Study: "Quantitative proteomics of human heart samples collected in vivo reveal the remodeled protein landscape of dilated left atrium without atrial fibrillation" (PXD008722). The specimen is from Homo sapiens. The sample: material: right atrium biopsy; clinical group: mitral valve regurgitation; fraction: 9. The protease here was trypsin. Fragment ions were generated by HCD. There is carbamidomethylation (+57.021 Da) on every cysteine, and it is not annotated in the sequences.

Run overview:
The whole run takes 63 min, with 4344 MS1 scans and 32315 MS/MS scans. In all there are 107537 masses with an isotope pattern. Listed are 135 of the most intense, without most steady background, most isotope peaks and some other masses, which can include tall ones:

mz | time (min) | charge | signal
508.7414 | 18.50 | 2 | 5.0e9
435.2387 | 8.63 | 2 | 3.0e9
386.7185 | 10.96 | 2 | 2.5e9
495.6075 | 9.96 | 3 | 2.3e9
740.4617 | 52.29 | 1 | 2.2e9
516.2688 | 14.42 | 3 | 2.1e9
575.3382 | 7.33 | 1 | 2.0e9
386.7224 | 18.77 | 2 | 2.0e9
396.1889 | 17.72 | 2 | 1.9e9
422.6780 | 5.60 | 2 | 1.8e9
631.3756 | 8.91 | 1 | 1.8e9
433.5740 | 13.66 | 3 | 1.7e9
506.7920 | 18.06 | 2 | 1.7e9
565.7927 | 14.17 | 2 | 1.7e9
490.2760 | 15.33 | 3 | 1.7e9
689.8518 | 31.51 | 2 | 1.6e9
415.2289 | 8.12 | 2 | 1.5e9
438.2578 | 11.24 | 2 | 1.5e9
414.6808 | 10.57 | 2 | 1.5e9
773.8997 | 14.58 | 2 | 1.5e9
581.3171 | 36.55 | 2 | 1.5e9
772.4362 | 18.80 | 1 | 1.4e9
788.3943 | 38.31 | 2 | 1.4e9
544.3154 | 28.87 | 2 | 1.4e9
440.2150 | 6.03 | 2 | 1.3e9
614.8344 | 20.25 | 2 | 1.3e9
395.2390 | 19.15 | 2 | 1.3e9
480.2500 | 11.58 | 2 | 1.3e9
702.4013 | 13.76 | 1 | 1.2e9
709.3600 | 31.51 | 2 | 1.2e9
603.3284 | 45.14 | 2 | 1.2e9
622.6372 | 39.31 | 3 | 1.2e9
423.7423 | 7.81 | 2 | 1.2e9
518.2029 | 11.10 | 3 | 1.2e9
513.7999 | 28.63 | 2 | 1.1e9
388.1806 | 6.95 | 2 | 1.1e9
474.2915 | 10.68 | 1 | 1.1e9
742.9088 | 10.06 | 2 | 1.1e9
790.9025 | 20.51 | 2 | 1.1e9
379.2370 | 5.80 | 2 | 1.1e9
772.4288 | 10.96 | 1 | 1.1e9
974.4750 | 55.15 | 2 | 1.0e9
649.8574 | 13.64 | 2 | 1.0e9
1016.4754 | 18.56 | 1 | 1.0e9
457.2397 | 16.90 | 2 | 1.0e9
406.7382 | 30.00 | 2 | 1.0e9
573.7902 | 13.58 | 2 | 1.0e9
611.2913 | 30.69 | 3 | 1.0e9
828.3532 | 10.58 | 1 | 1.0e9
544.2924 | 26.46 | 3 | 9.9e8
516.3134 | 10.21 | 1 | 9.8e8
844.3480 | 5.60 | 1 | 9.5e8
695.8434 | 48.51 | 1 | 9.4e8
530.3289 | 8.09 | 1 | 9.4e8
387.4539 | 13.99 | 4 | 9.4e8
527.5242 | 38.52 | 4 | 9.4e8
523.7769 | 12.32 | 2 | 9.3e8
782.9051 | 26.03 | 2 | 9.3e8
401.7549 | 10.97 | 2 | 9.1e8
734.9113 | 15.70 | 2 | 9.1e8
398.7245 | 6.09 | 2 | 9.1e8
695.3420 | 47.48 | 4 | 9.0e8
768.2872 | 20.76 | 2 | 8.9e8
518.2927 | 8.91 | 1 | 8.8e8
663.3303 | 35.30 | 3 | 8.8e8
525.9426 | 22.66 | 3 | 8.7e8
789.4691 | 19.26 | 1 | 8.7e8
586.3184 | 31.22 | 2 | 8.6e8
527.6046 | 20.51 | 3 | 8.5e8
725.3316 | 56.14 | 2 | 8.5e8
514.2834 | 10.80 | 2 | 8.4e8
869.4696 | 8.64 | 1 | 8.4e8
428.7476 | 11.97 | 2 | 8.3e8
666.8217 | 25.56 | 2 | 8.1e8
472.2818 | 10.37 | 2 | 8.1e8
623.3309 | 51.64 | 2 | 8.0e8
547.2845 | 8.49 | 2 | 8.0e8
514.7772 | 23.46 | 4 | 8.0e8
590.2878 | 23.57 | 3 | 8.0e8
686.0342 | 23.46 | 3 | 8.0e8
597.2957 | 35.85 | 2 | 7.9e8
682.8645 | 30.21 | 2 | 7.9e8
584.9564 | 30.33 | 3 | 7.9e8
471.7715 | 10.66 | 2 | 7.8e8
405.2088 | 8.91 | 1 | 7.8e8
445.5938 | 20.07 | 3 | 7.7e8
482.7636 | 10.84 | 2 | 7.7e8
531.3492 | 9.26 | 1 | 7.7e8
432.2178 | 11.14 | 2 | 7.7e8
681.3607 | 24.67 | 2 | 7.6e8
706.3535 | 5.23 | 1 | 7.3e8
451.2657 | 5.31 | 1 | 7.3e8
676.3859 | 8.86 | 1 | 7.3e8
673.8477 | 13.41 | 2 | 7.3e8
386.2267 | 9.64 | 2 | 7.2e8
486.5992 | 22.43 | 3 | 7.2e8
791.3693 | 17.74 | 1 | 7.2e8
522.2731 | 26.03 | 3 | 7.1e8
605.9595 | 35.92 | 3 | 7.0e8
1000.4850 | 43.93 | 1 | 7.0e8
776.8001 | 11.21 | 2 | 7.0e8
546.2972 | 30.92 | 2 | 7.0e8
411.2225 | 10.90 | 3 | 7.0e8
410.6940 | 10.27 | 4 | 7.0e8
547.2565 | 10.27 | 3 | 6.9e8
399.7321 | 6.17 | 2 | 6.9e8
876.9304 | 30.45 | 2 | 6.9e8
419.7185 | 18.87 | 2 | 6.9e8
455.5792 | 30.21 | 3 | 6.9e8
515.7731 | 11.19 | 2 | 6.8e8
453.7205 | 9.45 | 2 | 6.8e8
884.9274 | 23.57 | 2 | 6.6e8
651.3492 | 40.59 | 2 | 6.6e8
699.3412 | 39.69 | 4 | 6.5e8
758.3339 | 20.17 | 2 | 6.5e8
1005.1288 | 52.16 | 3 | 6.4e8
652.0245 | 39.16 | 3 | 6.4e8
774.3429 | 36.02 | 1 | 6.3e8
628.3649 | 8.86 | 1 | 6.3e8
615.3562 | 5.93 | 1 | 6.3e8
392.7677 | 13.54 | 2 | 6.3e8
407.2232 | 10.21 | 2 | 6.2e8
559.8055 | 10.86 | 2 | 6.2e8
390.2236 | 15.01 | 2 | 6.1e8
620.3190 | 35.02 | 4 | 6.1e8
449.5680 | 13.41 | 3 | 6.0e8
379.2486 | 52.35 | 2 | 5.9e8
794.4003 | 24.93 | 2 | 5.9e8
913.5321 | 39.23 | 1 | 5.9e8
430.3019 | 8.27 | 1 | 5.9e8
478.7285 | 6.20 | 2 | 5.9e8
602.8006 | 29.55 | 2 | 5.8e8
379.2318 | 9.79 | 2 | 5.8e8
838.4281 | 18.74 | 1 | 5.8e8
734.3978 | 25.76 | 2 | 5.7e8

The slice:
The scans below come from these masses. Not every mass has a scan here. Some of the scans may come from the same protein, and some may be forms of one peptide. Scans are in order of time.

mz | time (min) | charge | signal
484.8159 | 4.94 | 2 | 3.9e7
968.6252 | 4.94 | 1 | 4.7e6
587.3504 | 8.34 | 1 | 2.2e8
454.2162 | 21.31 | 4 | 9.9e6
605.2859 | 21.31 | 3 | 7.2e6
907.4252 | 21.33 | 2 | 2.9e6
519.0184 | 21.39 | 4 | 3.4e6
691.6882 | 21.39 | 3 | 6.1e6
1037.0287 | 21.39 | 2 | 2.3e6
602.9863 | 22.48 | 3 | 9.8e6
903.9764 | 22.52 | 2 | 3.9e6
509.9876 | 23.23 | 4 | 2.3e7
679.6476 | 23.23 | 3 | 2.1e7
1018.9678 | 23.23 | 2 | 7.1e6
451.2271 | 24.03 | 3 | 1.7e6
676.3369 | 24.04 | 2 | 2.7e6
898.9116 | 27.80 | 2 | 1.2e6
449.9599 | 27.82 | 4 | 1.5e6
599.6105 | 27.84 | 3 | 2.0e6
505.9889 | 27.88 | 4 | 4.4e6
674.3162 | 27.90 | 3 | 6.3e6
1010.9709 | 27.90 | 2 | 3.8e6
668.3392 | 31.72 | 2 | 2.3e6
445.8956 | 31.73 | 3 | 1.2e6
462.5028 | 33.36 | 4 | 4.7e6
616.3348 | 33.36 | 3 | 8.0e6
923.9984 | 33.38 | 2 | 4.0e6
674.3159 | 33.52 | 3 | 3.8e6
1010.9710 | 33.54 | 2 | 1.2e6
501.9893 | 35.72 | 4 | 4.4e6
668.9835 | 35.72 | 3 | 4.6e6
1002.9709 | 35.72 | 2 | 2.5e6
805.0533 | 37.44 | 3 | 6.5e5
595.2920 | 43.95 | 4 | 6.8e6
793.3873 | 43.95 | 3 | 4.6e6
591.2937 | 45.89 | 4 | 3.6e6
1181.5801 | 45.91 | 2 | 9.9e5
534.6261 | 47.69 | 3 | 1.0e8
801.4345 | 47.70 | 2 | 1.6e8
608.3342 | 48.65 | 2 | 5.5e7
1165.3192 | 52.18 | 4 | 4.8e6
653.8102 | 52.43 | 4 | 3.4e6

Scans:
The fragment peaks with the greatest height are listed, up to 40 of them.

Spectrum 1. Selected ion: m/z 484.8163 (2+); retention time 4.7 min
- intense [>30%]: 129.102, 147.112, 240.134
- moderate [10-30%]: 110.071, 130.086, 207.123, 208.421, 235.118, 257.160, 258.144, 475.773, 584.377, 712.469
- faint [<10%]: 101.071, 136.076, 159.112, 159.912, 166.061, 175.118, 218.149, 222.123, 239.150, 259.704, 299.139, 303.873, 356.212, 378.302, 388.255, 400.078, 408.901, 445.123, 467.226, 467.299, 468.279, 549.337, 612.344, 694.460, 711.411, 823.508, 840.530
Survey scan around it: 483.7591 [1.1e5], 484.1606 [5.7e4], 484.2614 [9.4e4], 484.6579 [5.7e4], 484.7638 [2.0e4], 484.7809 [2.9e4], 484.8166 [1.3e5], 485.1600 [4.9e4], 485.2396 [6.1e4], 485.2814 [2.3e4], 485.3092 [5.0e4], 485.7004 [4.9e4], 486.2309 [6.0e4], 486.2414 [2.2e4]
Candidate: KQKPVLQK [99%]
Protein: 2-oxoglutarate dehydrogenase complex component E1 (OGDH, Q02218)
Explained peaks: 147.11 = y1 | 388.26 = y3 | 584.38 = y5 | 712.47 = y6 | 840.53 = y7 | 257.16 = b2 | 694.46 = b6 | 129.10 = y1-H2O | 130.09 = y1-NH3 | 258.14 = y2-NH3 | 823.51 = y7-NH3 | 239.15 = b2-H2O | 240.13 = b2-NH3 | 101.07 = imm Q

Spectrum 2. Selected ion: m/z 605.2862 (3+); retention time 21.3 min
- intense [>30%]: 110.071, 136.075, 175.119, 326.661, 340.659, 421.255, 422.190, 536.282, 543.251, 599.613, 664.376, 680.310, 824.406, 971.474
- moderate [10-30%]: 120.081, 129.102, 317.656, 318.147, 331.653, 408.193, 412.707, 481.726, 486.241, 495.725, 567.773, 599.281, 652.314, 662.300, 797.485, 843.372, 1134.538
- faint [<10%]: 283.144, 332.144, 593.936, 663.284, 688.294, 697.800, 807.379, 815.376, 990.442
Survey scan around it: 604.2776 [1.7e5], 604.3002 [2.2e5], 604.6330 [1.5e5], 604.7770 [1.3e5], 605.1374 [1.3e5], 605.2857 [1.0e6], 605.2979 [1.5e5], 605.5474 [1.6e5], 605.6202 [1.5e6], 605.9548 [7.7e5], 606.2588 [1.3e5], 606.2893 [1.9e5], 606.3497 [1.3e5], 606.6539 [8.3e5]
Candidate: QREEHYFCKDFVR [99%]
Protein: ADP-ribose glycohydrolase MACROD1 (MACROD1, Q9BQ69)
Explained peaks: 175.12 = y1 | 421.26 = y3 | 536.28 = y4 | 664.38 = y5 | 824.41 = y6 | 412.71 = y6++ | 971.47 = y7 | 486.24 = y7++ | 1134.54 = y8 | 567.77 = y8++ | 543.25 = b4 | 680.31 = b5 | 340.66 = b5++ | 843.37 = b6 | 422.19 = b6++ | 990.44 = b7 | 495.73 = b7++ | 807.38 = y6-NH3 | 662.30 = b5-H2O | 663.28 = b5-NH3 | 331.65 = b5-H2O++ | 332.14 = b5-NH3++ | 688.29 = b10-H2O++ | 652.31 = a5 | 815.38 = a6 | 599.28 = p-H2O+++ | 599.61 = p-NH3+++ | 110.07 = imm H | 120.08 = imm F | 136.08 = imm Y

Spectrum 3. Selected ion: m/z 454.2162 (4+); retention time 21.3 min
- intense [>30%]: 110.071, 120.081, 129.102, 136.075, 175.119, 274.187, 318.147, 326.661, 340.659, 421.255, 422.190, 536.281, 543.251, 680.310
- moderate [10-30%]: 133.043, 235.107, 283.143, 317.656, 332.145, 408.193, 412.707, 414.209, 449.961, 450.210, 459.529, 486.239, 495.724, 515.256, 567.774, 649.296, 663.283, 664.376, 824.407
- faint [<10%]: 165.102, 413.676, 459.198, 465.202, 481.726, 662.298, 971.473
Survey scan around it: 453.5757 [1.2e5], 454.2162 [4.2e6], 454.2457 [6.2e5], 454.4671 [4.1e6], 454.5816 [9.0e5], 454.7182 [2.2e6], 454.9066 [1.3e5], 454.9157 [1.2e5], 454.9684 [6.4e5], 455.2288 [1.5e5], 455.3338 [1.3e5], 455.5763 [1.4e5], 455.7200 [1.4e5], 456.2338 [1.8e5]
The same neutral mass as scan 2, in a different charge state and at about the same time. Shared peaks include scan 2's y3, y4, y5, y6, y6++, y7, y7++ and y8++.
Candidate: QREEHYFCKDFVR [99%]
Protein: ADP-ribose glycohydrolase MACROD1 (MACROD1, Q9BQ69)
Explained peaks: 175.12 = y1 | 274.19 = y2 | 421.26 = y3 | 536.28 = y4 | 664.38 = y5 | 824.41 = y6 | 412.71 = y6++ | 971.47 = y7 | 486.24 = y7++ | 567.77 = y8++ | 414.21 = b3 | 543.25 = b4 | 680.31 = b5 | 340.66 = b5++ | 422.19 = b6++ | 495.72 = b7++ | 465.20 = b10+++ | 662.30 = b5-H2O | 663.28 = b5-NH3 | 332.15 = b5-NH3++ | 413.68 = b6-NH3++ | 515.26 = a4 | 449.96 = p-NH3++++ | 110.07 = imm H | 120.08 = imm F | 133.04 = imm C(cam) | 136.08 = imm Y | 450.21 = p-NH3++++ iso1

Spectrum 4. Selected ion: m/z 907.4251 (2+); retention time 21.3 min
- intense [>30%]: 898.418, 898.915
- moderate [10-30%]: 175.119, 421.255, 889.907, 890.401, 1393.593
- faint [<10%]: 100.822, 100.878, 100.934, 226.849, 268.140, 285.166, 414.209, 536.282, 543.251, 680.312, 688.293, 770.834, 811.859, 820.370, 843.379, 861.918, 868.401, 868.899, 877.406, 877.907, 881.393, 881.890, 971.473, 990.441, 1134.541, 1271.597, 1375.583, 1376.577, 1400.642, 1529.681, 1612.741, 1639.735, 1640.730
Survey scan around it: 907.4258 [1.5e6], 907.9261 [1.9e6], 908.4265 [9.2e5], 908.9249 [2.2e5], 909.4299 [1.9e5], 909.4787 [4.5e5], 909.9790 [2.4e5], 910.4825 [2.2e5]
Same neutral mass as scan 3, in a different charge state and at about the same time. The peaks in common include scan 3's b3, b4, b5, y1, y3, y4 and y7.
Candidate: QREEHYFCKDFVR [99%]
Protein: ADP-ribose glycohydrolase MACROD1 (MACROD1, Q9BQ69)
Explained peaks: 175.12 = y1 | 421.26 = y3 | 536.28 = y4 | 971.47 = y7 | 1134.54 = y8 | 1271.60 = y9 | 1400.64 = y10 | 1529.68 = y11 | 285.17 = b2 | 414.21 = b3 | 543.25 = b4 | 680.31 = b5 | 843.38 = b6 | 990.44 = b7 | 1393.59 = b10 | 770.83 = b11++ | 1639.74 = b12 | 820.37 = b12++ | 268.14 = b2-NH3 | 1375.58 = b10-H2O | 1376.58 = b10-NH3 | 688.29 = b10-H2O++ | 811.86 = b12-NH3++ | 898.42 = p-H2O++ | 898.92 = p-NH3++ | 1640.73 = b12 iso1

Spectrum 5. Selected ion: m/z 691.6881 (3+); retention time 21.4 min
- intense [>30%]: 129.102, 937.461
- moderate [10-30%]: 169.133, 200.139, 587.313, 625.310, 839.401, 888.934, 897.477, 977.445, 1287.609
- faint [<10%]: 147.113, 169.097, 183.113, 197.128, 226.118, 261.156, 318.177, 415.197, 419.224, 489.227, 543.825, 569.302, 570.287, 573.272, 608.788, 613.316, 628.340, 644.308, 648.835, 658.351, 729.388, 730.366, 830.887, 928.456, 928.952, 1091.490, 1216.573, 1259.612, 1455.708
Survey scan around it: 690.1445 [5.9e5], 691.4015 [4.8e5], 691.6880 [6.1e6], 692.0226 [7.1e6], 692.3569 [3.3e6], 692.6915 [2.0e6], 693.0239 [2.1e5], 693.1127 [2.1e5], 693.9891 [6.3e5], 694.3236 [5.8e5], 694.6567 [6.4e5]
Candidate: AKPVW(diox)YAGRDPAAAPATGNK [90%]
Protein: 2-oxoglutarate dehydrogenase complex component E1 (OGDH, Q02218)
Explained peaks: 147.11 = y1 | 261.16 = y2 | 318.18 = y3 | 419.22 = y4 | 587.31 = y6 | 658.35 = y7 | 729.39 = y8 | 897.48 = y10 | 613.32 = y13++ | 648.84 = y14++ | 730.37 = y15++ | 839.40 = y16++ | 888.93 = y17++ | 937.46 = y18++ | 625.31 = y18+++ | 200.14 = b2 | 129.10 = y1-H2O | 569.30 = y6-H2O | 570.29 = y6-NH3 | 830.89 = y16-NH3++ | 928.46 = y18-H2O++ | 928.95 = y18-NH3++ | 183.11 = b2-NH3 | 169.10 = internal PA | 169.13 = internal PV-CO | 197.13 = internal PV | 415.20 = internal PVW(diox)

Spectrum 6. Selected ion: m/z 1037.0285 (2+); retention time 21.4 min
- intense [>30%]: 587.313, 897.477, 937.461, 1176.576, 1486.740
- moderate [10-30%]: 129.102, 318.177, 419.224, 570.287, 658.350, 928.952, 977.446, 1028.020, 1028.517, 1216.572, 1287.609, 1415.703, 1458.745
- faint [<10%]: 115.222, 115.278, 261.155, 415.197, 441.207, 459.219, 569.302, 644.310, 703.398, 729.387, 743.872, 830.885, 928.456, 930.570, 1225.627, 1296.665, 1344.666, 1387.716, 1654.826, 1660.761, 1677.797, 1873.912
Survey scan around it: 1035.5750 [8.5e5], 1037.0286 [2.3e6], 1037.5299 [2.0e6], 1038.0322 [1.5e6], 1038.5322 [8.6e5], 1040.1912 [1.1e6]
Same neutral mass as scan 5, at another charge and at about the same time. Shared peaks include scan 5's y2, y3, y4, y6, y7, y8, y10 and y18++.
Candidate: AKPVW(diox)YAGRDPAAAPATGNK [90%]
Protein: 2-oxoglutarate dehydrogenase complex component E1 (OGDH, Q02218)
Explained peaks: 261.16 = y2 | 318.18 = y3 | 419.22 = y4 | 587.31 = y6 | 658.35 = y7 | 729.39 = y8 | 897.48 = y10 | 1225.63 = y13 | 1296.67 = y14 | 1677.80 = y16 | 1873.91 = y18 | 937.46 = y18++ | 1176.58 = b10 | 1344.67 = b12 | 1415.70 = b13 | 1486.74 = b14 | 743.87 = b14++ | 1654.83 = b16 | 129.10 = y1-H2O | 569.30 = y6-H2O | 570.29 = y6-NH3 | 1660.76 = y16-NH3 | 830.89 = y16-NH3++ | 928.46 = y18-H2O++ | 928.95 = y18-NH3++ | 1387.72 = a13 | 1458.75 = a14 | 1028.02 = p-H2O++ | 1028.52 = p-NH3++ | 415.20 = internal PVW(diox) | 441.21 = internal PATGN

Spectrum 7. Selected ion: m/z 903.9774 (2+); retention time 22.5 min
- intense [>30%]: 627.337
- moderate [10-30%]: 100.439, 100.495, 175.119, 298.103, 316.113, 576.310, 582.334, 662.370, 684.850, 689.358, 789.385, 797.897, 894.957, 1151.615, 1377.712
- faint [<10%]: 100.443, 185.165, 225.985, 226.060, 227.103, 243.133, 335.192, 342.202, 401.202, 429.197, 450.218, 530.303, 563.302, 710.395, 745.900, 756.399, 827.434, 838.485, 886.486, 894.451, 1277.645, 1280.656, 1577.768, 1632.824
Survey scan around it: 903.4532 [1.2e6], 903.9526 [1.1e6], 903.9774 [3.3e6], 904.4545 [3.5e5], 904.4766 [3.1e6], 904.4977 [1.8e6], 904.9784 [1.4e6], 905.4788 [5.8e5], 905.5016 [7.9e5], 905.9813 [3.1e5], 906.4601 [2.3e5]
Candidate: VIPEDGAAARAPEQVQR [99%]
Protein: 2-oxoglutarate dehydrogenase-like, mitochondrial (OGDHL, Q9ULD0)
Explained peaks: 175.12 = y1 | 530.30 = y4 | 756.40 = y6 | 827.43 = y7 | 563.30 = y10++ | 627.34 = y12++ | 684.85 = y13++ | 797.90 = y15++ | 1277.65 = b13 | 1632.82 = b16 | 1577.77 = y15-NH3 | 789.39 = y15-NH3++ | 185.17 = a2 | 227.10 = internal PE

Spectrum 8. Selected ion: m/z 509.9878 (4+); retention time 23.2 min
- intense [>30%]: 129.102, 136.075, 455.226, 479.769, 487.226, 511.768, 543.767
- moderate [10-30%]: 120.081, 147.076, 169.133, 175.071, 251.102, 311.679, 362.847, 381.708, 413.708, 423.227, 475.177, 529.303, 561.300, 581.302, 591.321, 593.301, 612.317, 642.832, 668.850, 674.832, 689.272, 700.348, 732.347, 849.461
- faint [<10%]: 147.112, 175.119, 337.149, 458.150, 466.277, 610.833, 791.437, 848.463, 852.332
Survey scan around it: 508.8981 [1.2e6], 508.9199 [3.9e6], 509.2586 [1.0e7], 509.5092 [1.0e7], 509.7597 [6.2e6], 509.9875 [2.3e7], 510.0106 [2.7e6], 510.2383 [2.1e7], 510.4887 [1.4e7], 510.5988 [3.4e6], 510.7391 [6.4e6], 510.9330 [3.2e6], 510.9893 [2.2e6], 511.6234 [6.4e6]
Candidate: SSENGVDYVIM(ox)GM(ox)PHRGR [99%]
Protein: 2-oxoglutarate dehydrogenase complex component E1 (OGDH, Q02218)
Explained peaks: 175.12 = y1 | 311.68 = y5++ | 413.71 = y7++ | 487.23 = y8++ | 543.77 = y9++ | 362.85 = y9+++ | 593.30 = y10++ | 674.83 = y11++ | 732.35 = y12++ | 175.07 = b2 | 475.18 = b5 | 689.27 = b7 | 852.33 = b8 | 381.71 = y7-CH4SO++ | 455.23 = y8-CH4SO++ | 511.77 = y9-CH4SO++ | 561.30 = y10-CH4SO++ | 642.83 = y11-CH4SO++ | 700.35 = y12-CH4SO++ | 458.15 = b5-NH3 | 147.08 = a2 | 136.08 = imm Y
Probable co-eluting peptide: VKQDM(ox)PPPGGYGPIDYKR/4 at m/z 509.26, with 466.28 = y3 | 581.30 = y4 | 791.44 = y6 | 848.46 = y7

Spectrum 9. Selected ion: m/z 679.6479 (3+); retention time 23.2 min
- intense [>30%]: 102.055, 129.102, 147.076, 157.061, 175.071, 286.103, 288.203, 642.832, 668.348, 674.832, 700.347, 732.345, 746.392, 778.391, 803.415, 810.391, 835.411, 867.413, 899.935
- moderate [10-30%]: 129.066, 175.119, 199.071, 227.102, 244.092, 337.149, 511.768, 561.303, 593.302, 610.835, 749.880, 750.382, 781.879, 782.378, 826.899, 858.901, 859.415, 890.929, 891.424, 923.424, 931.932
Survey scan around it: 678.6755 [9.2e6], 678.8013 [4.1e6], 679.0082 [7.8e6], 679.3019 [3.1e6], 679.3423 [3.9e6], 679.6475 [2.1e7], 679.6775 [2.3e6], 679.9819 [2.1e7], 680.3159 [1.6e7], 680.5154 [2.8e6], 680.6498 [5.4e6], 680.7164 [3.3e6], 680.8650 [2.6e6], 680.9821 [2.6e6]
Same neutral mass as scan 8, at another charge and at about the same time. Shared peaks include scan 8's b2, y1, y10++, y11++ and y12++.
Candidate: SSENGVDYVIM(ox)GM(ox)PHRGR [90%]
Protein: 2-oxoglutarate dehydrogenase complex component E1 (OGDH, Q02218)
Explained peaks: 175.12 = y1 | 593.30 = y10++ | 674.83 = y11++ | 732.35 = y12++ | 781.88 = y13++ | 810.39 = y14++ | 867.41 = y15++ | 931.93 = y16++ | 175.07 = b2 | 561.30 = y10-CH4SO++ | 642.83 = y11-CH4SO++ | 700.35 = y12-CH4SO++ | 749.88 = y13-CH4SO++ | 778.39 = y14-CH4SO++ | 835.41 = y15-CH4SO++ | 858.90 = y15-NH3++ | 899.94 = y16-CH4SO++ | 923.42 = y16-NH3++ | 157.06 = b2-H2O | 286.10 = b3-H2O | 147.08 = a2 | 102.06 = imm E | 750.38 = y13-CH4SO++ iso1 | 782.38 = y13++ iso1

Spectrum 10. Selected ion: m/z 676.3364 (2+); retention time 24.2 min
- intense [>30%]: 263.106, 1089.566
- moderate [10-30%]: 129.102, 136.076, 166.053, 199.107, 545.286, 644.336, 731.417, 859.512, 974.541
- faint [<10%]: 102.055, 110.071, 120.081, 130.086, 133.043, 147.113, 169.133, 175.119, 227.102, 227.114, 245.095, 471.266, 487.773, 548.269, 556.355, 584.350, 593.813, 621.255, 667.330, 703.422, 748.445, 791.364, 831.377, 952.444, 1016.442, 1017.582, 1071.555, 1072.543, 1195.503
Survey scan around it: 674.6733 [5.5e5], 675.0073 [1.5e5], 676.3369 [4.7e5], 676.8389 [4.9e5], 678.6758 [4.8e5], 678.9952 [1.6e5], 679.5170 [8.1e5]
Candidate: SRVQLFKDDPM(ox) [99%]
Protein: Deoxynucleoside triphosphate triphosphohydrolase SAMHD1 (SAMHD1, Q9Y3Z3)
Explained peaks: 166.05 = y1 | 263.11 = y2 | 621.26 = y5 | 471.27 = b4 | 584.35 = b5 | 731.42 = b6 | 859.51 = b7 | 974.54 = b8 | 487.77 = b8++ | 1089.57 = b9 | 545.29 = b9++ | 593.81 = b10++ | 102.06 = y1-CH4SO | 199.11 = y2-CH4SO | 245.10 = y2-H2O | 227.11 = b2-NH3 | 1071.56 = b9-H2O | 1072.54 = b9-NH3 | 556.36 = a5 | 703.42 = a6 | 644.34 = p-CH4SO++ | 667.33 = p-H2O++ | 120.08 = imm F

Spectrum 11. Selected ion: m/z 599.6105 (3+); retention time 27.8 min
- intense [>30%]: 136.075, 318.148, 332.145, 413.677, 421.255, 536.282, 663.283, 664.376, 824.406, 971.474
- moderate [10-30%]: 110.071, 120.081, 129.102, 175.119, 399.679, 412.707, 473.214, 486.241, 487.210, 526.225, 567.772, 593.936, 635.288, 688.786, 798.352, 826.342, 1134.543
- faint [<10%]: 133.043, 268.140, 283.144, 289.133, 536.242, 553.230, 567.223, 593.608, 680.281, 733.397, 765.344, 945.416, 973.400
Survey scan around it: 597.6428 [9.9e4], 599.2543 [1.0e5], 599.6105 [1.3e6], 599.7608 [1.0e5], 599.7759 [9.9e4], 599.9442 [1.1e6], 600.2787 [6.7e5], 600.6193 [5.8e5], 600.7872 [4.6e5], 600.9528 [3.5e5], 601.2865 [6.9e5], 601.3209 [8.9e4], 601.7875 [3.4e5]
Against scan 4, this peptide measures about 17.03 Da lighter. The peaks in common include that scan's y1, y3, y4, y7 and y8. Shifted by that mass: scan 4's b2 to 268.14, b4 to 526.23, b5 to 663.28, b6 to 826.34.
Candidate: (pyro)-QREEHYFCKDFVR [99%]
Protein: ADP-ribose glycohydrolase MACROD1 (MACROD1, Q9BQ69)
Explained peaks: 175.12 = y1 | 421.26 = y3 | 536.28 = y4 | 664.38 = y5 | 824.41 = y6 | 412.71 = y6++ | 971.47 = y7 | 486.24 = y7++ | 1134.54 = y8 | 567.77 = y8++ | 765.34 = y11++ | 268.14 = b2 | 526.23 = b4 | 663.28 = b5 | 332.15 = b5++ | 826.34 = b6 | 413.68 = b6++ | 487.21 = b7++ | 567.22 = b8++ | 688.79 = b10++ | 635.29 = a5 | 798.35 = a6 | 593.61 = p-H2O+++ | 593.94 = p-NH3+++ | 289.13 = internal CK | 110.07 = imm H | 120.08 = imm F | 133.04 = imm C(cam) | 136.08 = imm Y

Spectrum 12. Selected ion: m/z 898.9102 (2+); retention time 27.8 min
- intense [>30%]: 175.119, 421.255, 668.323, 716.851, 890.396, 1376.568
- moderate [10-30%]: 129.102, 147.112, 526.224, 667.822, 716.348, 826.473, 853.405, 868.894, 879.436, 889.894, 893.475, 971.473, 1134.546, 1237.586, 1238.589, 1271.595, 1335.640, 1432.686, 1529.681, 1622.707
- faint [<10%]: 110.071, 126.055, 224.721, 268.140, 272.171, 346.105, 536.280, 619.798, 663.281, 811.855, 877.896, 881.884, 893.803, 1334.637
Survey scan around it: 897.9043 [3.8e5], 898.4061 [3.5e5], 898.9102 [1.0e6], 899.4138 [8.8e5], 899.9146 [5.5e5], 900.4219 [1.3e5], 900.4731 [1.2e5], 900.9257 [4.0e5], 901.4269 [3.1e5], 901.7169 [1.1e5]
Same neutral mass as scan 11, at another charge and at about the same time. Recurring here: scan 11's b2, b4, b5, y1, y3, y4, y7 and y8.
Candidate: (pyro)-QREEHYFCKDFVR [99%]
Protein: ADP-ribose glycohydrolase MACROD1 (MACROD1, Q9BQ69)
Explained peaks: 175.12 = y1 | 421.26 = y3 | 536.28 = y4 | 971.47 = y7 | 1134.55 = y8 | 1271.60 = y9 | 1529.68 = y11 | 268.14 = b2 | 526.22 = b4 | 663.28 = b5 | 1376.57 = b10 | 1622.71 = b12 | 811.86 = b12++ | 890.40 = p-NH3++ | 110.07 = imm H

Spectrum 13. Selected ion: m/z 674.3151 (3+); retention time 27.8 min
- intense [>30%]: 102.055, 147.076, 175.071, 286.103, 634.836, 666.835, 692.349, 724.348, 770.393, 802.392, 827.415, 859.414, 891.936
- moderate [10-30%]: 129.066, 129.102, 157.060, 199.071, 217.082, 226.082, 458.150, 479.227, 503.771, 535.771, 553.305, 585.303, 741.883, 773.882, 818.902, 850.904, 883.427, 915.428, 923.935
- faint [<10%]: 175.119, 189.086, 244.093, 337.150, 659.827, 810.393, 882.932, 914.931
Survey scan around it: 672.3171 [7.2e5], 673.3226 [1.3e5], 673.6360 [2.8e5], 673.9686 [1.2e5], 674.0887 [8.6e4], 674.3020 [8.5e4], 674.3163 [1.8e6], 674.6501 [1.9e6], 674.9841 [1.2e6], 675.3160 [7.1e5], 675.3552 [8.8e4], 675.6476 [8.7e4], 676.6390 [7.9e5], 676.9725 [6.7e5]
Compared with scan 9, the neutral mass is about 16.00 Da lighter. Shared peaks include that scan's b2 and y1. Shifted by that mass, divided by the ion's charge: scan 9's y10++ to 585.30, y11++ to 666.84, y12++ to 724.35, y13++ to 773.88, y14++ to 802.39.
Candidate: SSENGVDYVIM(ox)GMPHRGR [55%]; SSENGVDYVIMGM(ox)PHRGR [45%]
Protein: 2-oxoglutarate dehydrogenase complex component E1 (OGDH, Q02218)
Explained peaks (top candidate): 175.12 = y1 | 479.23 = y8++ | 535.77 = y9++ | 585.30 = y10++ | 666.84 = y11++ | 724.35 = y12++ | 773.88 = y13++ | 802.39 = y14++ | 859.41 = y15++ | 923.94 = y16++ | 175.07 = b2 | 503.77 = y9-CH4SO++ | 553.31 = y10-CH4SO++ | 634.84 = y11-CH4SO++ | 692.35 = y12-CH4SO++ | 741.88 = y13-CH4SO++ | 770.39 = y14-CH4SO++ | 827.42 = y15-CH4SO++ | 850.90 = y15-NH3++ | 891.94 = y16-CH4SO++ | 914.93 = y16-H2O++ | 915.43 = y16-NH3++ | 157.06 = b2-H2O | 286.10 = b3-H2O | 458.15 = b5-NH3 | 147.08 = a2 | 189.09 = internal SE-CO | 199.07 = internal SE-H2O | 217.08 = internal SE | 226.08 = internal EN-H2O | 244.09 = internal EN | 102.06 = imm E

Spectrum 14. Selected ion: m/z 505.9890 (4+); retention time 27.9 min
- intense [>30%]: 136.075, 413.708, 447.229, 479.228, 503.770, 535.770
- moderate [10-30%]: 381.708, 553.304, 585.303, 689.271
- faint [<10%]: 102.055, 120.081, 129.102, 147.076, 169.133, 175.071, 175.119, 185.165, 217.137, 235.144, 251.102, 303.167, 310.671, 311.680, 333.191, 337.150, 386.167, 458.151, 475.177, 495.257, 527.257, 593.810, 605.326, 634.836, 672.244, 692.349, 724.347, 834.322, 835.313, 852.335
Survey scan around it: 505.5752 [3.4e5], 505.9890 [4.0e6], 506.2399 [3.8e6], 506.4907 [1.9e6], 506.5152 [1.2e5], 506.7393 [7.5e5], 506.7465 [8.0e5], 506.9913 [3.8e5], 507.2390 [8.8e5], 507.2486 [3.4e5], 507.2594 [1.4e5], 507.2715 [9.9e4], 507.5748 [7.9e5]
Compared with scan 9, this peptide measures about 15.99 Da lighter. Recurring here: that scan's b2 and y1. Shifted by that mass, divided by the ion's charge: that scan's y10++ to 585.30, y12++ to 724.35.
Candidate: SSENGVDYVIMGM(ox)PHRGR [95%]
Protein: 2-oxoglutarate dehydrogenase complex component E1 (OGDH, Q02218)
Explained peaks: 175.12 = y1 | 311.68 = y5++ | 413.71 = y7++ | 479.23 = y8++ | 535.77 = y9++ | 585.30 = y10++ | 724.35 = y12++ | 175.07 = b2 | 475.18 = b5 | 689.27 = b7 | 852.34 = b8 | 605.33 = y5-NH3 | 303.17 = y5-NH3++ | 381.71 = y7-CH4SO++ | 447.23 = y8-CH4SO++ | 503.77 = y9-CH4SO++ | 527.26 = y9-NH3++ | 553.30 = y10-CH4SO++ | 692.35 = y12-CH4SO++ | 458.15 = b5-NH3 | 672.24 = b7-NH3 | 834.32 = b8-H2O | 835.31 = b8-NH3 | 147.08 = a2 | 386.17 = internal NGVD | 102.06 = imm E | 136.08 = imm Y

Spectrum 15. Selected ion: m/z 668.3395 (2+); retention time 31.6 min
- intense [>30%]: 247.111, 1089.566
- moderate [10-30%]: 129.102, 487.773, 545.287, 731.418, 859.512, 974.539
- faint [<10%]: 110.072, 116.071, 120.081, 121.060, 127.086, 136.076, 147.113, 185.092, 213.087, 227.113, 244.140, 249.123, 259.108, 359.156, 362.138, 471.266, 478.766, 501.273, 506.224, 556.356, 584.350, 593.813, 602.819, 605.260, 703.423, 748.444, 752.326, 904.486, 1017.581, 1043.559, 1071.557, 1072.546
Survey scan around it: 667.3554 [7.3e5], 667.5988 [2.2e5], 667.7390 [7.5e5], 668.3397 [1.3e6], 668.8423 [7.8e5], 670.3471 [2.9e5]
Relative to scan 10, the neutral mass is about 15.99 Da lighter. Shared peaks include that scan's b5, b6, b7, b8, b8++, b9, b9++ and b10++. Moved by the same mass: scan 10's y2 to 247.11, y5 to 605.26.
Candidate: SRVQLFKDDPM [99%]
Protein: Deoxynucleoside triphosphate triphosphohydrolase SAMHD1 (SAMHD1, Q9Y3Z3)
Explained peaks: 247.11 = y2 | 362.14 = y3 | 605.26 = y5 | 752.33 = y6 | 244.14 = b2 | 471.27 = b4 | 584.35 = b5 | 731.42 = b6 | 859.51 = b7 | 974.54 = b8 | 487.77 = b8++ | 1089.57 = b9 | 545.29 = b9++ | 593.81 = b10++ | 227.11 = b2-NH3 | 478.77 = b8-H2O++ | 1071.56 = b9-H2O | 1072.55 = b9-NH3 | 556.36 = a5 | 703.42 = a6 | 185.09 = internal DP-CO | 213.09 = internal DP | 359.16 = internal KDD | 506.22 = internal FKDD | 120.08 = imm F

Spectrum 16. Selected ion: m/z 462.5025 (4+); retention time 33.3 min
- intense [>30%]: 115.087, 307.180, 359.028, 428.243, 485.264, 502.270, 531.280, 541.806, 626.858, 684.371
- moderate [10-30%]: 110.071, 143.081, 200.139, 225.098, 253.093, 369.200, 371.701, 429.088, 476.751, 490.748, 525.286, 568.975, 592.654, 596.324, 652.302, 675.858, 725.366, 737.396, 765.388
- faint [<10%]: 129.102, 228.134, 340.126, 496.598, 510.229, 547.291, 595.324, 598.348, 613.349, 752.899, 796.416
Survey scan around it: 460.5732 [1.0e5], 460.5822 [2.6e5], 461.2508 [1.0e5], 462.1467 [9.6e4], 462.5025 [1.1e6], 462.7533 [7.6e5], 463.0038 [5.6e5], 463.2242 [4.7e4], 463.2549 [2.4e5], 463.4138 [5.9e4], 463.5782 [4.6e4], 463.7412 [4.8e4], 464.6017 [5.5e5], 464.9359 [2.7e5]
Candidate: AALSHDGILNLEAPRGGR [99%]
Protein: Heat shock protein beta-2 (HSPB2, Q16082)
Explained peaks: 613.35 = y6 | 307.18 = y6++ | 371.70 = y7++ | 428.24 = y8++ | 485.26 = y9++ | 541.81 = y10++ | 598.35 = y11++ | 626.86 = y12++ | 684.37 = y13++ | 752.90 = y14++ | 502.27 = y14+++ | 796.42 = y15++ | 531.28 = y15+++ | 568.98 = y16+++ | 592.65 = y17+++ | 143.08 = b2 | 652.30 = b7 | 765.39 = b8 | 525.29 = y5-NH3 | 596.32 = y6-NH3 | 725.37 = y7-NH3 | 476.75 = y9-NH3++ | 675.86 = y13-NH3++ | 115.09 = a2 | 737.40 = a8 | 200.14 = internal LN-CO | 225.10 = internal SH | 228.13 = internal LN | 253.09 = internal HD | 340.13 = internal SHD | 110.07 = imm H

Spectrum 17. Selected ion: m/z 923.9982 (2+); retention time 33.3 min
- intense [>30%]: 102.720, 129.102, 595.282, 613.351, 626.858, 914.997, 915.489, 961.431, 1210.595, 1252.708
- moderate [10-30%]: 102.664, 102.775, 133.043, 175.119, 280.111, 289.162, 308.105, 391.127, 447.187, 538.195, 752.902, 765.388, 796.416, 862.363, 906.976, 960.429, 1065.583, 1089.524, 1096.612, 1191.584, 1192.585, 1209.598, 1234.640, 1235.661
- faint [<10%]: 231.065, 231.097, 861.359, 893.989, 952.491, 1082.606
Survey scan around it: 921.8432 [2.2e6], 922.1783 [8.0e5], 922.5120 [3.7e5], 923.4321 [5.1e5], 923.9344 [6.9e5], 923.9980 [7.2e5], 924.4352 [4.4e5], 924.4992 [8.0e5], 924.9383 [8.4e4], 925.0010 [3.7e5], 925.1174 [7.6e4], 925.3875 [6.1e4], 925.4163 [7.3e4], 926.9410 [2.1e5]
The same neutral mass as scan 16, at another charge and at about the same time. The peaks in common include scan 16's b8, y6, y12++, y14++ and y15++.
Candidate: AALSHDGILNLEAPRGGR [90%]
Protein: Heat shock protein beta-2 (HSPB2, Q16082)
Explained peaks: 175.12 = y1 | 289.16 = y3 | 613.35 = y6 | 1082.61 = y10 | 1252.71 = y12 | 626.86 = y12++ | 752.90 = y14++ | 796.42 = y15++ | 595.28 = b6 | 765.39 = b8 | 1234.64 = b12 | 952.49 = y9-NH3 | 1065.58 = y10-NH3 | 915.00 = p-H2O++ | 915.49 = p-NH3++

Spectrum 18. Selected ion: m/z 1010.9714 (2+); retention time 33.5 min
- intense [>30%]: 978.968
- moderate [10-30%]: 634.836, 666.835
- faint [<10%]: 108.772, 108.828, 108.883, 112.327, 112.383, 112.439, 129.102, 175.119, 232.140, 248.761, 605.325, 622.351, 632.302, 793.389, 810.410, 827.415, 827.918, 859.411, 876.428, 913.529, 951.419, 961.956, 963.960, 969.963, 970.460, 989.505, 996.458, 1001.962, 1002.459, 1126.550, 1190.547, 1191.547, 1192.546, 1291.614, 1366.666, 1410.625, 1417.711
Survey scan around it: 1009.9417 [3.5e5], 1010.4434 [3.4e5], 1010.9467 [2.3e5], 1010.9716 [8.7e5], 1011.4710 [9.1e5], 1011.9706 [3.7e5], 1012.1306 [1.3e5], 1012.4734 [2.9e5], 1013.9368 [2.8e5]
Relative to scan 9, the neutral mass is about 15.99 Da lighter. Recurring here: that scan's y1. Moved by the same mass, divided by the ion's charge: scan 9's y11++ to 666.84, y15++ to 859.41.
Candidate: SSENGVDYVIM(ox)GMPHRGR [90%]
Protein: 2-oxoglutarate dehydrogenase complex component E1 (OGDH, Q02218)
Explained peaks: 175.12 = y1 | 232.14 = y2 | 622.35 = y5 | 810.41 = y7 | 666.84 = y11++ | 859.41 = y15++ | 951.42 = b9 | 605.33 = y5-NH3 | 793.39 = y7-NH3 | 634.84 = y11-CH4SO++ | 827.42 = y15-CH4SO++ | 978.97 = p-CH4SO++ | 1001.96 = p-H2O++ | 1002.46 = p-NH3++ | 827.92 = y15-CH4SO++ iso1

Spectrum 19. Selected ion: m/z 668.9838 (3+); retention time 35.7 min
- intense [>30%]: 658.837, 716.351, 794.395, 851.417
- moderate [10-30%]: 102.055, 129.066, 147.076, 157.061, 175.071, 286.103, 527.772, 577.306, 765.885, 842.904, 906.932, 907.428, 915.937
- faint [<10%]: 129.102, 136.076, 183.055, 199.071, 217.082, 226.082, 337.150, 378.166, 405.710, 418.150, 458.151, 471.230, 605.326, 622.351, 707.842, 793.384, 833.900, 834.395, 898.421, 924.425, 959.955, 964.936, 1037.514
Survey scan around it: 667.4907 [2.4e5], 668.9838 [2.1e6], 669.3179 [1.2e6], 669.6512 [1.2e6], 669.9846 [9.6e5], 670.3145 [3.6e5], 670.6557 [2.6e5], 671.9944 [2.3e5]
Against scan 14, this peptide measures about 16.00 Da lighter. The peaks in common include that scan's b2. Shifted by that mass, divided by the ion's charge: scan 14's y7++ to 405.71, y8++ to 471.23, y9++ to 527.77, y10++ to 577.31, y12++ to 716.35.
Candidate: SSENGVDYVIMGMPHRGR [99%]
Protein: 2-oxoglutarate dehydrogenase complex component E1 (OGDH, Q02218)
Explained peaks: 622.35 = y5 | 405.71 = y7++ | 471.23 = y8++ | 527.77 = y9++ | 577.31 = y10++ | 658.84 = y11++ | 716.35 = y12++ | 765.89 = y13++ | 794.40 = y14++ | 851.42 = y15++ | 915.94 = y16++ | 175.07 = b2 | 605.33 = y5-NH3 | 793.38 = y7-NH3 | 924.43 = y8-NH3 | 1037.51 = y9-NH3 | 707.84 = y12-NH3++ | 842.90 = y15-NH3++ | 906.93 = y16-H2O++ | 907.43 = y16-NH3++ | 157.06 = b2-H2O | 286.10 = b3-H2O | 458.15 = b5-NH3 | 147.08 = a2 | 199.07 = internal SE-H2O | 217.08 = internal SE | 378.17 = internal VDY | 102.06 = imm E | 136.08 = imm Y

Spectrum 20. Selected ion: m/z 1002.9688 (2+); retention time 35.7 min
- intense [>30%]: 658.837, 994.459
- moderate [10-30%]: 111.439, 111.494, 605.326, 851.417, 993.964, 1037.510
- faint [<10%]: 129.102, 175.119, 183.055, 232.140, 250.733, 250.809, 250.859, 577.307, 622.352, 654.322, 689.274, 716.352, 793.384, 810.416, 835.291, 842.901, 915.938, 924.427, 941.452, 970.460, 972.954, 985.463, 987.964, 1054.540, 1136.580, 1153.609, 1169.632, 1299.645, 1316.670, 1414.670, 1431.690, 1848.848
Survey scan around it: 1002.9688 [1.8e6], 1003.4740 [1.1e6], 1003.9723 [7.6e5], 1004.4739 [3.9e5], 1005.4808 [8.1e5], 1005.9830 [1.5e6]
The same neutral mass as scan 19, at another charge and at about the same time. Shared peaks include scan 19's y5, y10++, y11++, y12++, y15++ and y16++.
Candidate: SSENGVDYVIMGMPHRGR [99%]
Protein: 2-oxoglutarate dehydrogenase complex component E1 (OGDH, Q02218)
Explained peaks: 175.12 = y1 | 232.14 = y2 | 622.35 = y5 | 810.42 = y7 | 941.45 = y8 | 1054.54 = y9 | 1153.61 = y10 | 577.31 = y10++ | 1316.67 = y11 | 658.84 = y11++ | 1431.69 = y12 | 716.35 = y12++ | 851.42 = y15++ | 915.94 = y16++ | 689.27 = b7 | 605.33 = y5-NH3 | 793.38 = y7-NH3 | 924.43 = y8-NH3 | 1037.51 = y9-NH3 | 1136.58 = y10-NH3 | 1299.65 = y11-NH3 | 1414.67 = y12-NH3 | 842.90 = y15-NH3++ | 993.96 = p-H2O++ | 994.46 = p-NH3++

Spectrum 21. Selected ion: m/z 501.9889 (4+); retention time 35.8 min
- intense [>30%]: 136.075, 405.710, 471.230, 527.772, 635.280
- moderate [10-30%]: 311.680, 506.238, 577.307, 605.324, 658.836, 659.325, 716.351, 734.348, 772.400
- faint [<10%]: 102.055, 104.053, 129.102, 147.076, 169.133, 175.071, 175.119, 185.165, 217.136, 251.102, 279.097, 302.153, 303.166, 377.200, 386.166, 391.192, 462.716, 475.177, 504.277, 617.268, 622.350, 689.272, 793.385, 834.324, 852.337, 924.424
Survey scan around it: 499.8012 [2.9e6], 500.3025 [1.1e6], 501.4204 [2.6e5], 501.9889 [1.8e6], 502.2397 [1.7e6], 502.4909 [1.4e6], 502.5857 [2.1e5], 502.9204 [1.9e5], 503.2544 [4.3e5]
The same neutral mass as scan 19, at another charge and at about the same time. Recurring here: that scan's b2, y5, y7++, y8++, y9++, y10++, y11++ and y12++.
Candidate: SSENGVDYVIMGMPHRGR [99%]
Protein: 2-oxoglutarate dehydrogenase complex component E1 (OGDH, Q02218)
Explained peaks: 175.12 = y1 | 622.35 = y5 | 311.68 = y5++ | 377.20 = y6++ | 405.71 = y7++ | 471.23 = y8++ | 527.77 = y9++ | 577.31 = y10++ | 658.84 = y11++ | 716.35 = y12++ | 175.07 = b2 | 475.18 = b5 | 689.27 = b7 | 852.34 = b8 | 605.32 = y5-NH3 | 303.17 = y5-NH3++ | 793.39 = y7-NH3 | 924.42 = y8-NH3 | 462.72 = y8-NH3++ | 834.32 = b8-H2O | 147.08 = a2 | 251.10 = internal DY-CO | 279.10 = internal DY | 302.15 = internal IMG | 386.17 = internal NGVD | 102.06 = imm E | 104.05 = imm M | 136.08 = imm Y
Probable co-eluting peptide: VKEGMNIVEAMER/3 at m/z 502.59, with 506.24 = y4 | 635.28 = y5 | 734.35 = y6 | 772.40 = b7

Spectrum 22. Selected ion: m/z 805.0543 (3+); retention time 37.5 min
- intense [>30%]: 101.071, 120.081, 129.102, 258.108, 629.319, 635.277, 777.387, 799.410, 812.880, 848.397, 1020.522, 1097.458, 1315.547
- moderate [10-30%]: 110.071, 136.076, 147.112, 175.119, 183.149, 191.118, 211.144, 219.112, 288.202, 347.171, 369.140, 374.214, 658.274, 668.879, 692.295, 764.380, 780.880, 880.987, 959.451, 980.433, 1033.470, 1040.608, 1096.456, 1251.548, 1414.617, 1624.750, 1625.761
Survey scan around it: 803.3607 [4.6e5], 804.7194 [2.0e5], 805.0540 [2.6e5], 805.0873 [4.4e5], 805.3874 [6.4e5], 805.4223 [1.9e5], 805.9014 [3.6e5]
Candidate: FAQEQIAPLVSTM(ox)DENSKMEK picked at isotope +1 [90%]
Protein: Short/branched chain specific acyl-CoA dehydrogenase, mitochondrial (ACADSB, P45954)
Explained peaks: 147.11 = y1 | 980.43 = y8 | 1315.55 = y11 | 658.27 = y11++ | 1414.62 = y12 | 1624.75 = y14 | 812.88 = y14++ | 848.40 = y15++ | 219.11 = b2 | 347.17 = b3 | 129.10 = y1-H2O | 1251.55 = y11-CH4SO | 780.88 = y14-CH4SO++ | 191.12 = a2 | 101.07 = imm Q | 120.08 = imm F | 1625.76 = y14 iso1

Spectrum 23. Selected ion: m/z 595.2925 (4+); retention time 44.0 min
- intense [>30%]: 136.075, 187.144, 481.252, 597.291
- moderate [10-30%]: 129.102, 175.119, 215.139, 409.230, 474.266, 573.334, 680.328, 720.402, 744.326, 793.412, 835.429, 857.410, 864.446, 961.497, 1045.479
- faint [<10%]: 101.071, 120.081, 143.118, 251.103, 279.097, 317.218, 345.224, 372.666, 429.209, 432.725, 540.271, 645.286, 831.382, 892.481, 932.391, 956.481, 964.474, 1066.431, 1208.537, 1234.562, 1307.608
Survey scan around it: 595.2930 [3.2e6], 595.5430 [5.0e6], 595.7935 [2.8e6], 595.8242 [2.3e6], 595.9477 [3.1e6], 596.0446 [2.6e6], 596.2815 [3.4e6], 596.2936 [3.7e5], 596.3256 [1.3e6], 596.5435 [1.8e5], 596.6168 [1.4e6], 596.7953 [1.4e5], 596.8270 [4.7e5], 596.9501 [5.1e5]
Candidate: TIIDKSSENGVDYVIM(ox)GMPHR [90%]
Protein: 2-oxoglutarate dehydrogenase complex component E1 (OGDH, Q02218)
Explained peaks: 175.12 = y1 | 409.23 = y3 | 540.27 = y4 | 597.29 = y5 | 744.33 = y6 | 372.67 = y6++ | 857.41 = y7 | 429.21 = y7++ | 956.48 = y8 | 1234.56 = y10 | 215.14 = b2 | 680.33 = y6-CH4SO | 793.41 = y7-CH4SO | 892.48 = y8-CH4SO | 187.14 = a2 | 251.10 = internal DY-CO | 279.10 = internal DY | 136.08 = imm Y

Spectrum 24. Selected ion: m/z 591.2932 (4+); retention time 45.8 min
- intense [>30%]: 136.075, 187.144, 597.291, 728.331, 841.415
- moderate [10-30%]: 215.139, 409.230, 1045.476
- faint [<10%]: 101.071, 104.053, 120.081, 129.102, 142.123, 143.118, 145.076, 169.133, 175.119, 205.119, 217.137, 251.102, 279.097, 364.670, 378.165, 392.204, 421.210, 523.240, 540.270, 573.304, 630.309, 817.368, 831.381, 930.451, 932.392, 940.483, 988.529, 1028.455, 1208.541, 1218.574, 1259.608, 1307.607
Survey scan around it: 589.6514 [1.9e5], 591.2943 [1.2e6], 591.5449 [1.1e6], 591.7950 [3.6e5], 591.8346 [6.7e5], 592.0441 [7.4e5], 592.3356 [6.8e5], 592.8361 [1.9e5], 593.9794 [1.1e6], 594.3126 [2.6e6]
Against scan 23, the neutral mass is about 16.00 Da lighter. The peaks in common include that scan's b2, y1, y3, y4 and y5. Moved by the same mass, divided by the ion's charge: scan 23's y6 to 728.33, y6++ to 364.67, y7 to 841.42, y7++ to 421.21, y8 to 940.48.
Candidate: TIIDKSSENGVDYVIMGMPHR [99%]
Protein: 2-oxoglutarate dehydrogenase complex component E1 (OGDH, Q02218)
Explained peaks: 175.12 = y1 | 409.23 = y3 | 205.12 = y3++ | 540.27 = y4 | 597.29 = y5 | 728.33 = y6 | 364.67 = y6++ | 841.42 = y7 | 421.21 = y7++ | 940.48 = y8 | 1218.57 = y10 | 215.14 = b2 | 1259.61 = b12 | 630.31 = b12++ | 392.20 = y3-NH3 | 523.24 = y4-NH3 | 187.14 = a2 | 251.10 = internal DY-CO | 279.10 = internal DY | 378.17 = internal VDY | 104.05 = imm M | 136.08 = imm Y

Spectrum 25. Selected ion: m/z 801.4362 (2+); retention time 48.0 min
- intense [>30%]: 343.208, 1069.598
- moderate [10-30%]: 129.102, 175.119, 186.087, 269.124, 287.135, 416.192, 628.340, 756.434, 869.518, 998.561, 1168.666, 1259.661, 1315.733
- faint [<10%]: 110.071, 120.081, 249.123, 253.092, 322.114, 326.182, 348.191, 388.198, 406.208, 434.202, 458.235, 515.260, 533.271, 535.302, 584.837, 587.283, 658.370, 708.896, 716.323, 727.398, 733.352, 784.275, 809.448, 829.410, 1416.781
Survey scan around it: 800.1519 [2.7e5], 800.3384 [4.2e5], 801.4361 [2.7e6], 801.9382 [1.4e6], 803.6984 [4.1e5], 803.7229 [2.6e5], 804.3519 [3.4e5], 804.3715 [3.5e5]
Candidate: ANTFVAELKGLDPAR [99%]
Protein: Malate dehydrogenase, mitochondrial (MDH2, P40926)
Explained peaks: 175.12 = y1 | 343.21 = y3 | 458.24 = y4 | 628.34 = y6 | 756.43 = y7 | 869.52 = y8 | 998.56 = y9 | 1069.60 = y10 | 535.30 = y10++ | 1168.67 = y11 | 584.84 = y11++ | 1315.73 = y12 | 658.37 = y12++ | 1416.78 = y13 | 708.90 = y13++ | 186.09 = b2 | 287.14 = b3 | 434.20 = b4 | 533.27 = b5 | 733.35 = b7 | 1259.66 = b12 | 326.18 = y3-NH3 | 269.12 = b3-H2O | 416.19 = b4-H2O | 515.26 = b5-H2O | 587.28 = b6-NH3 | 716.32 = b7-NH3 | 829.41 = b8-NH3 | 406.21 = a4 | 249.12 = internal TF | 348.19 = internal TFV | 120.08 = imm F

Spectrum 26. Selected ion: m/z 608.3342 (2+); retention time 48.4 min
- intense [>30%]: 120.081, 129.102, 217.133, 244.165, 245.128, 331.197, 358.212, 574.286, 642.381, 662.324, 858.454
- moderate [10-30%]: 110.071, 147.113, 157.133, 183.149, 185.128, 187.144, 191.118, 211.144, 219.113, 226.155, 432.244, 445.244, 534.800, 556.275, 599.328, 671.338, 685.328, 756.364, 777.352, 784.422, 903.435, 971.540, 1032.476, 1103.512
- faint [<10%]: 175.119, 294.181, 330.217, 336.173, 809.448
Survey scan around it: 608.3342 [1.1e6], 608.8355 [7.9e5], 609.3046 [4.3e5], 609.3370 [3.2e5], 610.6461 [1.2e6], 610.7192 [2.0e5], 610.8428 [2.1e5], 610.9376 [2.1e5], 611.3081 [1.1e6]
Candidate: FPLDTLIPDGK [75%]
Protein: Vascular endothelial growth factor receptor 1 (FLT1, P17948), if the peptide is right
Explained peaks: 147.11 = y1 | 642.38 = y6 | 858.45 = y8 | 971.54 = y9 | 534.80 = y10++ | 245.13 = b2 | 358.21 = b3 | 574.29 = b5 | 129.10 = y1-H2O | 556.28 = b5-H2O | 217.13 = a2 | 330.22 = a3 | 599.33 = p-H2O++ | 183.15 = internal PL-CO | 211.14 = internal PL | 120.08 = imm F

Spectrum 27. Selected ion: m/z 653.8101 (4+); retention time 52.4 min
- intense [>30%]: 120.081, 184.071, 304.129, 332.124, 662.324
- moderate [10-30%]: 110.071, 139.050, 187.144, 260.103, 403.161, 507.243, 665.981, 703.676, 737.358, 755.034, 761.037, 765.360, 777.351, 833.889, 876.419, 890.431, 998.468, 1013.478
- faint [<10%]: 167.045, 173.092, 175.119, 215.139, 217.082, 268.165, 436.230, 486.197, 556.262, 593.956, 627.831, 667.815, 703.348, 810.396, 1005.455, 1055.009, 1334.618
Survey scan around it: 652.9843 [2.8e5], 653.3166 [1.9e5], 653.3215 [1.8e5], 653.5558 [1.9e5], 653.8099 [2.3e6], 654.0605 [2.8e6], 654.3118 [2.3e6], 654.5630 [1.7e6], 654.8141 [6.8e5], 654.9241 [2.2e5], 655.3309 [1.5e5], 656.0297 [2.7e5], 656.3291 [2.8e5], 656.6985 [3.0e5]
Candidate: GTFSQ(-nh3)LSELHCDKLHVDPENFR [70%]
Protein: Hemoglobin subunit delta (HBD, P02042) (or a close relative), if the peptide is right
Explained peaks: 175.12 = y1 | 436.23 = y3 | 662.32 = y5 | 777.35 = y6 | 876.42 = y7 | 1013.48 = y8 | 507.24 = y8++ | 627.83 = y10++ | 765.36 = y12++ | 833.89 = y13++ | 556.26 = y13+++ | 890.43 = y14++ | 593.96 = y14+++ | 998.47 = y16++ | 665.98 = y16+++ | 1055.01 = y17++ | 703.68 = y17+++ | 486.20 = b5-H2O | 217.08 = internal SE | 110.07 = imm H | 120.08 = imm F

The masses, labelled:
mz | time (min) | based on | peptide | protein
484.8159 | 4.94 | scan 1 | KQKPVLQK | OGDH
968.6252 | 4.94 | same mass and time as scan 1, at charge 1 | KQKPVLQK | OGDH
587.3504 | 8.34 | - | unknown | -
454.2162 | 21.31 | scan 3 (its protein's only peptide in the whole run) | QREEHYFCKDFVR | MACROD1 (rests on one peptide)
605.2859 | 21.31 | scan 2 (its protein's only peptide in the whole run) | QREEHYFCKDFVR | MACROD1 (rests on one peptide)
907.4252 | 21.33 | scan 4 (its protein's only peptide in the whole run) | QREEHYFCKDFVR | MACROD1 (rests on one peptide)
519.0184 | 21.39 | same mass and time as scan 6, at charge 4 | AKPVW(diox)YAGRDPAAAPATGNK | OGDH
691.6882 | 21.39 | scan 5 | AKPVW(diox)YAGRDPAAAPATGNK | OGDH
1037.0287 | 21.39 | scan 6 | AKPVW(diox)YAGRDPAAAPATGNK | OGDH
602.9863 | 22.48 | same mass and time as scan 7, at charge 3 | VIPEDGAAARAPEQVQR | OGDHL
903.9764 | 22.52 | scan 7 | VIPEDGAAARAPEQVQR | OGDHL
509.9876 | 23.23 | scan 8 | SSENGVDYVIM(ox)GM(ox)PHRGR | OGDH
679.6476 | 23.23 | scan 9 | SSENGVDYVIM(ox)GM(ox)PHRGR | OGDH
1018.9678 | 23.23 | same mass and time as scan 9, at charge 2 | SSENGVDYVIM(ox)GM(ox)PHRGR | OGDH
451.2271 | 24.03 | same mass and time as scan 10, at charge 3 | SRVQLFKDDPM(ox) | SAMHD1
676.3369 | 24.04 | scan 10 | SRVQLFKDDPM(ox) | SAMHD1
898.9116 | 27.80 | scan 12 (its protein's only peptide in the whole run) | (pyro)-QREEHYFCKDFVR | MACROD1 (rests on one peptide)
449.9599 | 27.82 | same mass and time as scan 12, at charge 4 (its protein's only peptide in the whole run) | (pyro)-QREEHYFCKDFVR | MACROD1 (rests on one peptide)
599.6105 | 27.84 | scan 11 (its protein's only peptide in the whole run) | (pyro)-QREEHYFCKDFVR | MACROD1 (rests on one peptide)
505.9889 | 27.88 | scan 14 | SSENGVDYVIMGM(ox)PHRGR | OGDH
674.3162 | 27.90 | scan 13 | SSENGVDYVIM(ox)GMPHRGR (site uncertain) | OGDH
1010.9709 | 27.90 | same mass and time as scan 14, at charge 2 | SSENGVDYVIMGM(ox)PHRGR | OGDH
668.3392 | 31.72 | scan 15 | SRVQLFKDDPM | SAMHD1
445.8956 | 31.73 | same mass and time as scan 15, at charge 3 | SRVQLFKDDPM | SAMHD1
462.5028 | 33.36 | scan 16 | AALSHDGILNLEAPRGGR | HSPB2
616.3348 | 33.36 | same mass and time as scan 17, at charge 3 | AALSHDGILNLEAPRGGR | HSPB2
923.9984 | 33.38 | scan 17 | AALSHDGILNLEAPRGGR | HSPB2
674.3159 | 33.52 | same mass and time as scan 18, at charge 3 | SSENGVDYVIM(ox)GMPHRGR | OGDH
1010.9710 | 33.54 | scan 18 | SSENGVDYVIM(ox)GMPHRGR | OGDH
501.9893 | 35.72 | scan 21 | SSENGVDYVIMGMPHRGR | OGDH
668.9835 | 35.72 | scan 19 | SSENGVDYVIMGMPHRGR | OGDH
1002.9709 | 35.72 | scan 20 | SSENGVDYVIMGMPHRGR | OGDH
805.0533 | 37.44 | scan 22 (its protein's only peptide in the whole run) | FAQEQIAPLVSTM(ox)DENSKMEK picked at isotope +1 | ACADSB (rests on one peptide)
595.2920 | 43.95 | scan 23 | TIIDKSSENGVDYVIM(ox)GMPHR | OGDH
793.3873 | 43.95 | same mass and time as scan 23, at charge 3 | TIIDKSSENGVDYVIM(ox)GMPHR | OGDH
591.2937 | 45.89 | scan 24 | TIIDKSSENGVDYVIMGMPHR | OGDH
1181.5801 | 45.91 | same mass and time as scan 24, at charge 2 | TIIDKSSENGVDYVIMGMPHR | OGDH
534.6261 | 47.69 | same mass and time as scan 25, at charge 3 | ANTFVAELKGLDPAR | MDH2
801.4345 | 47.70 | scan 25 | ANTFVAELKGLDPAR | MDH2
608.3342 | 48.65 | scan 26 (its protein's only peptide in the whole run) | FPLDTLIPDGK (uncertain) | FLT1, if the peptide is right (rests on one peptide)
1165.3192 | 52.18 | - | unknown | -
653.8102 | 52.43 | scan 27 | GTFSQ(-nh3)LSELHCDKLHVDPENFR (uncertain) | HBD (or a close relative), if the peptide is right

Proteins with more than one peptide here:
- Scans 1, 5, 6, 8, 9, 13, 14, 18, 19, 20, 21, 23 and 24: 4 peptides of 2-oxoglutarate dehydrogenase complex component E1 (OGDH, Q02218). These scans cover residues 292-314, 532-539 and 980-999 of its 1023 residues.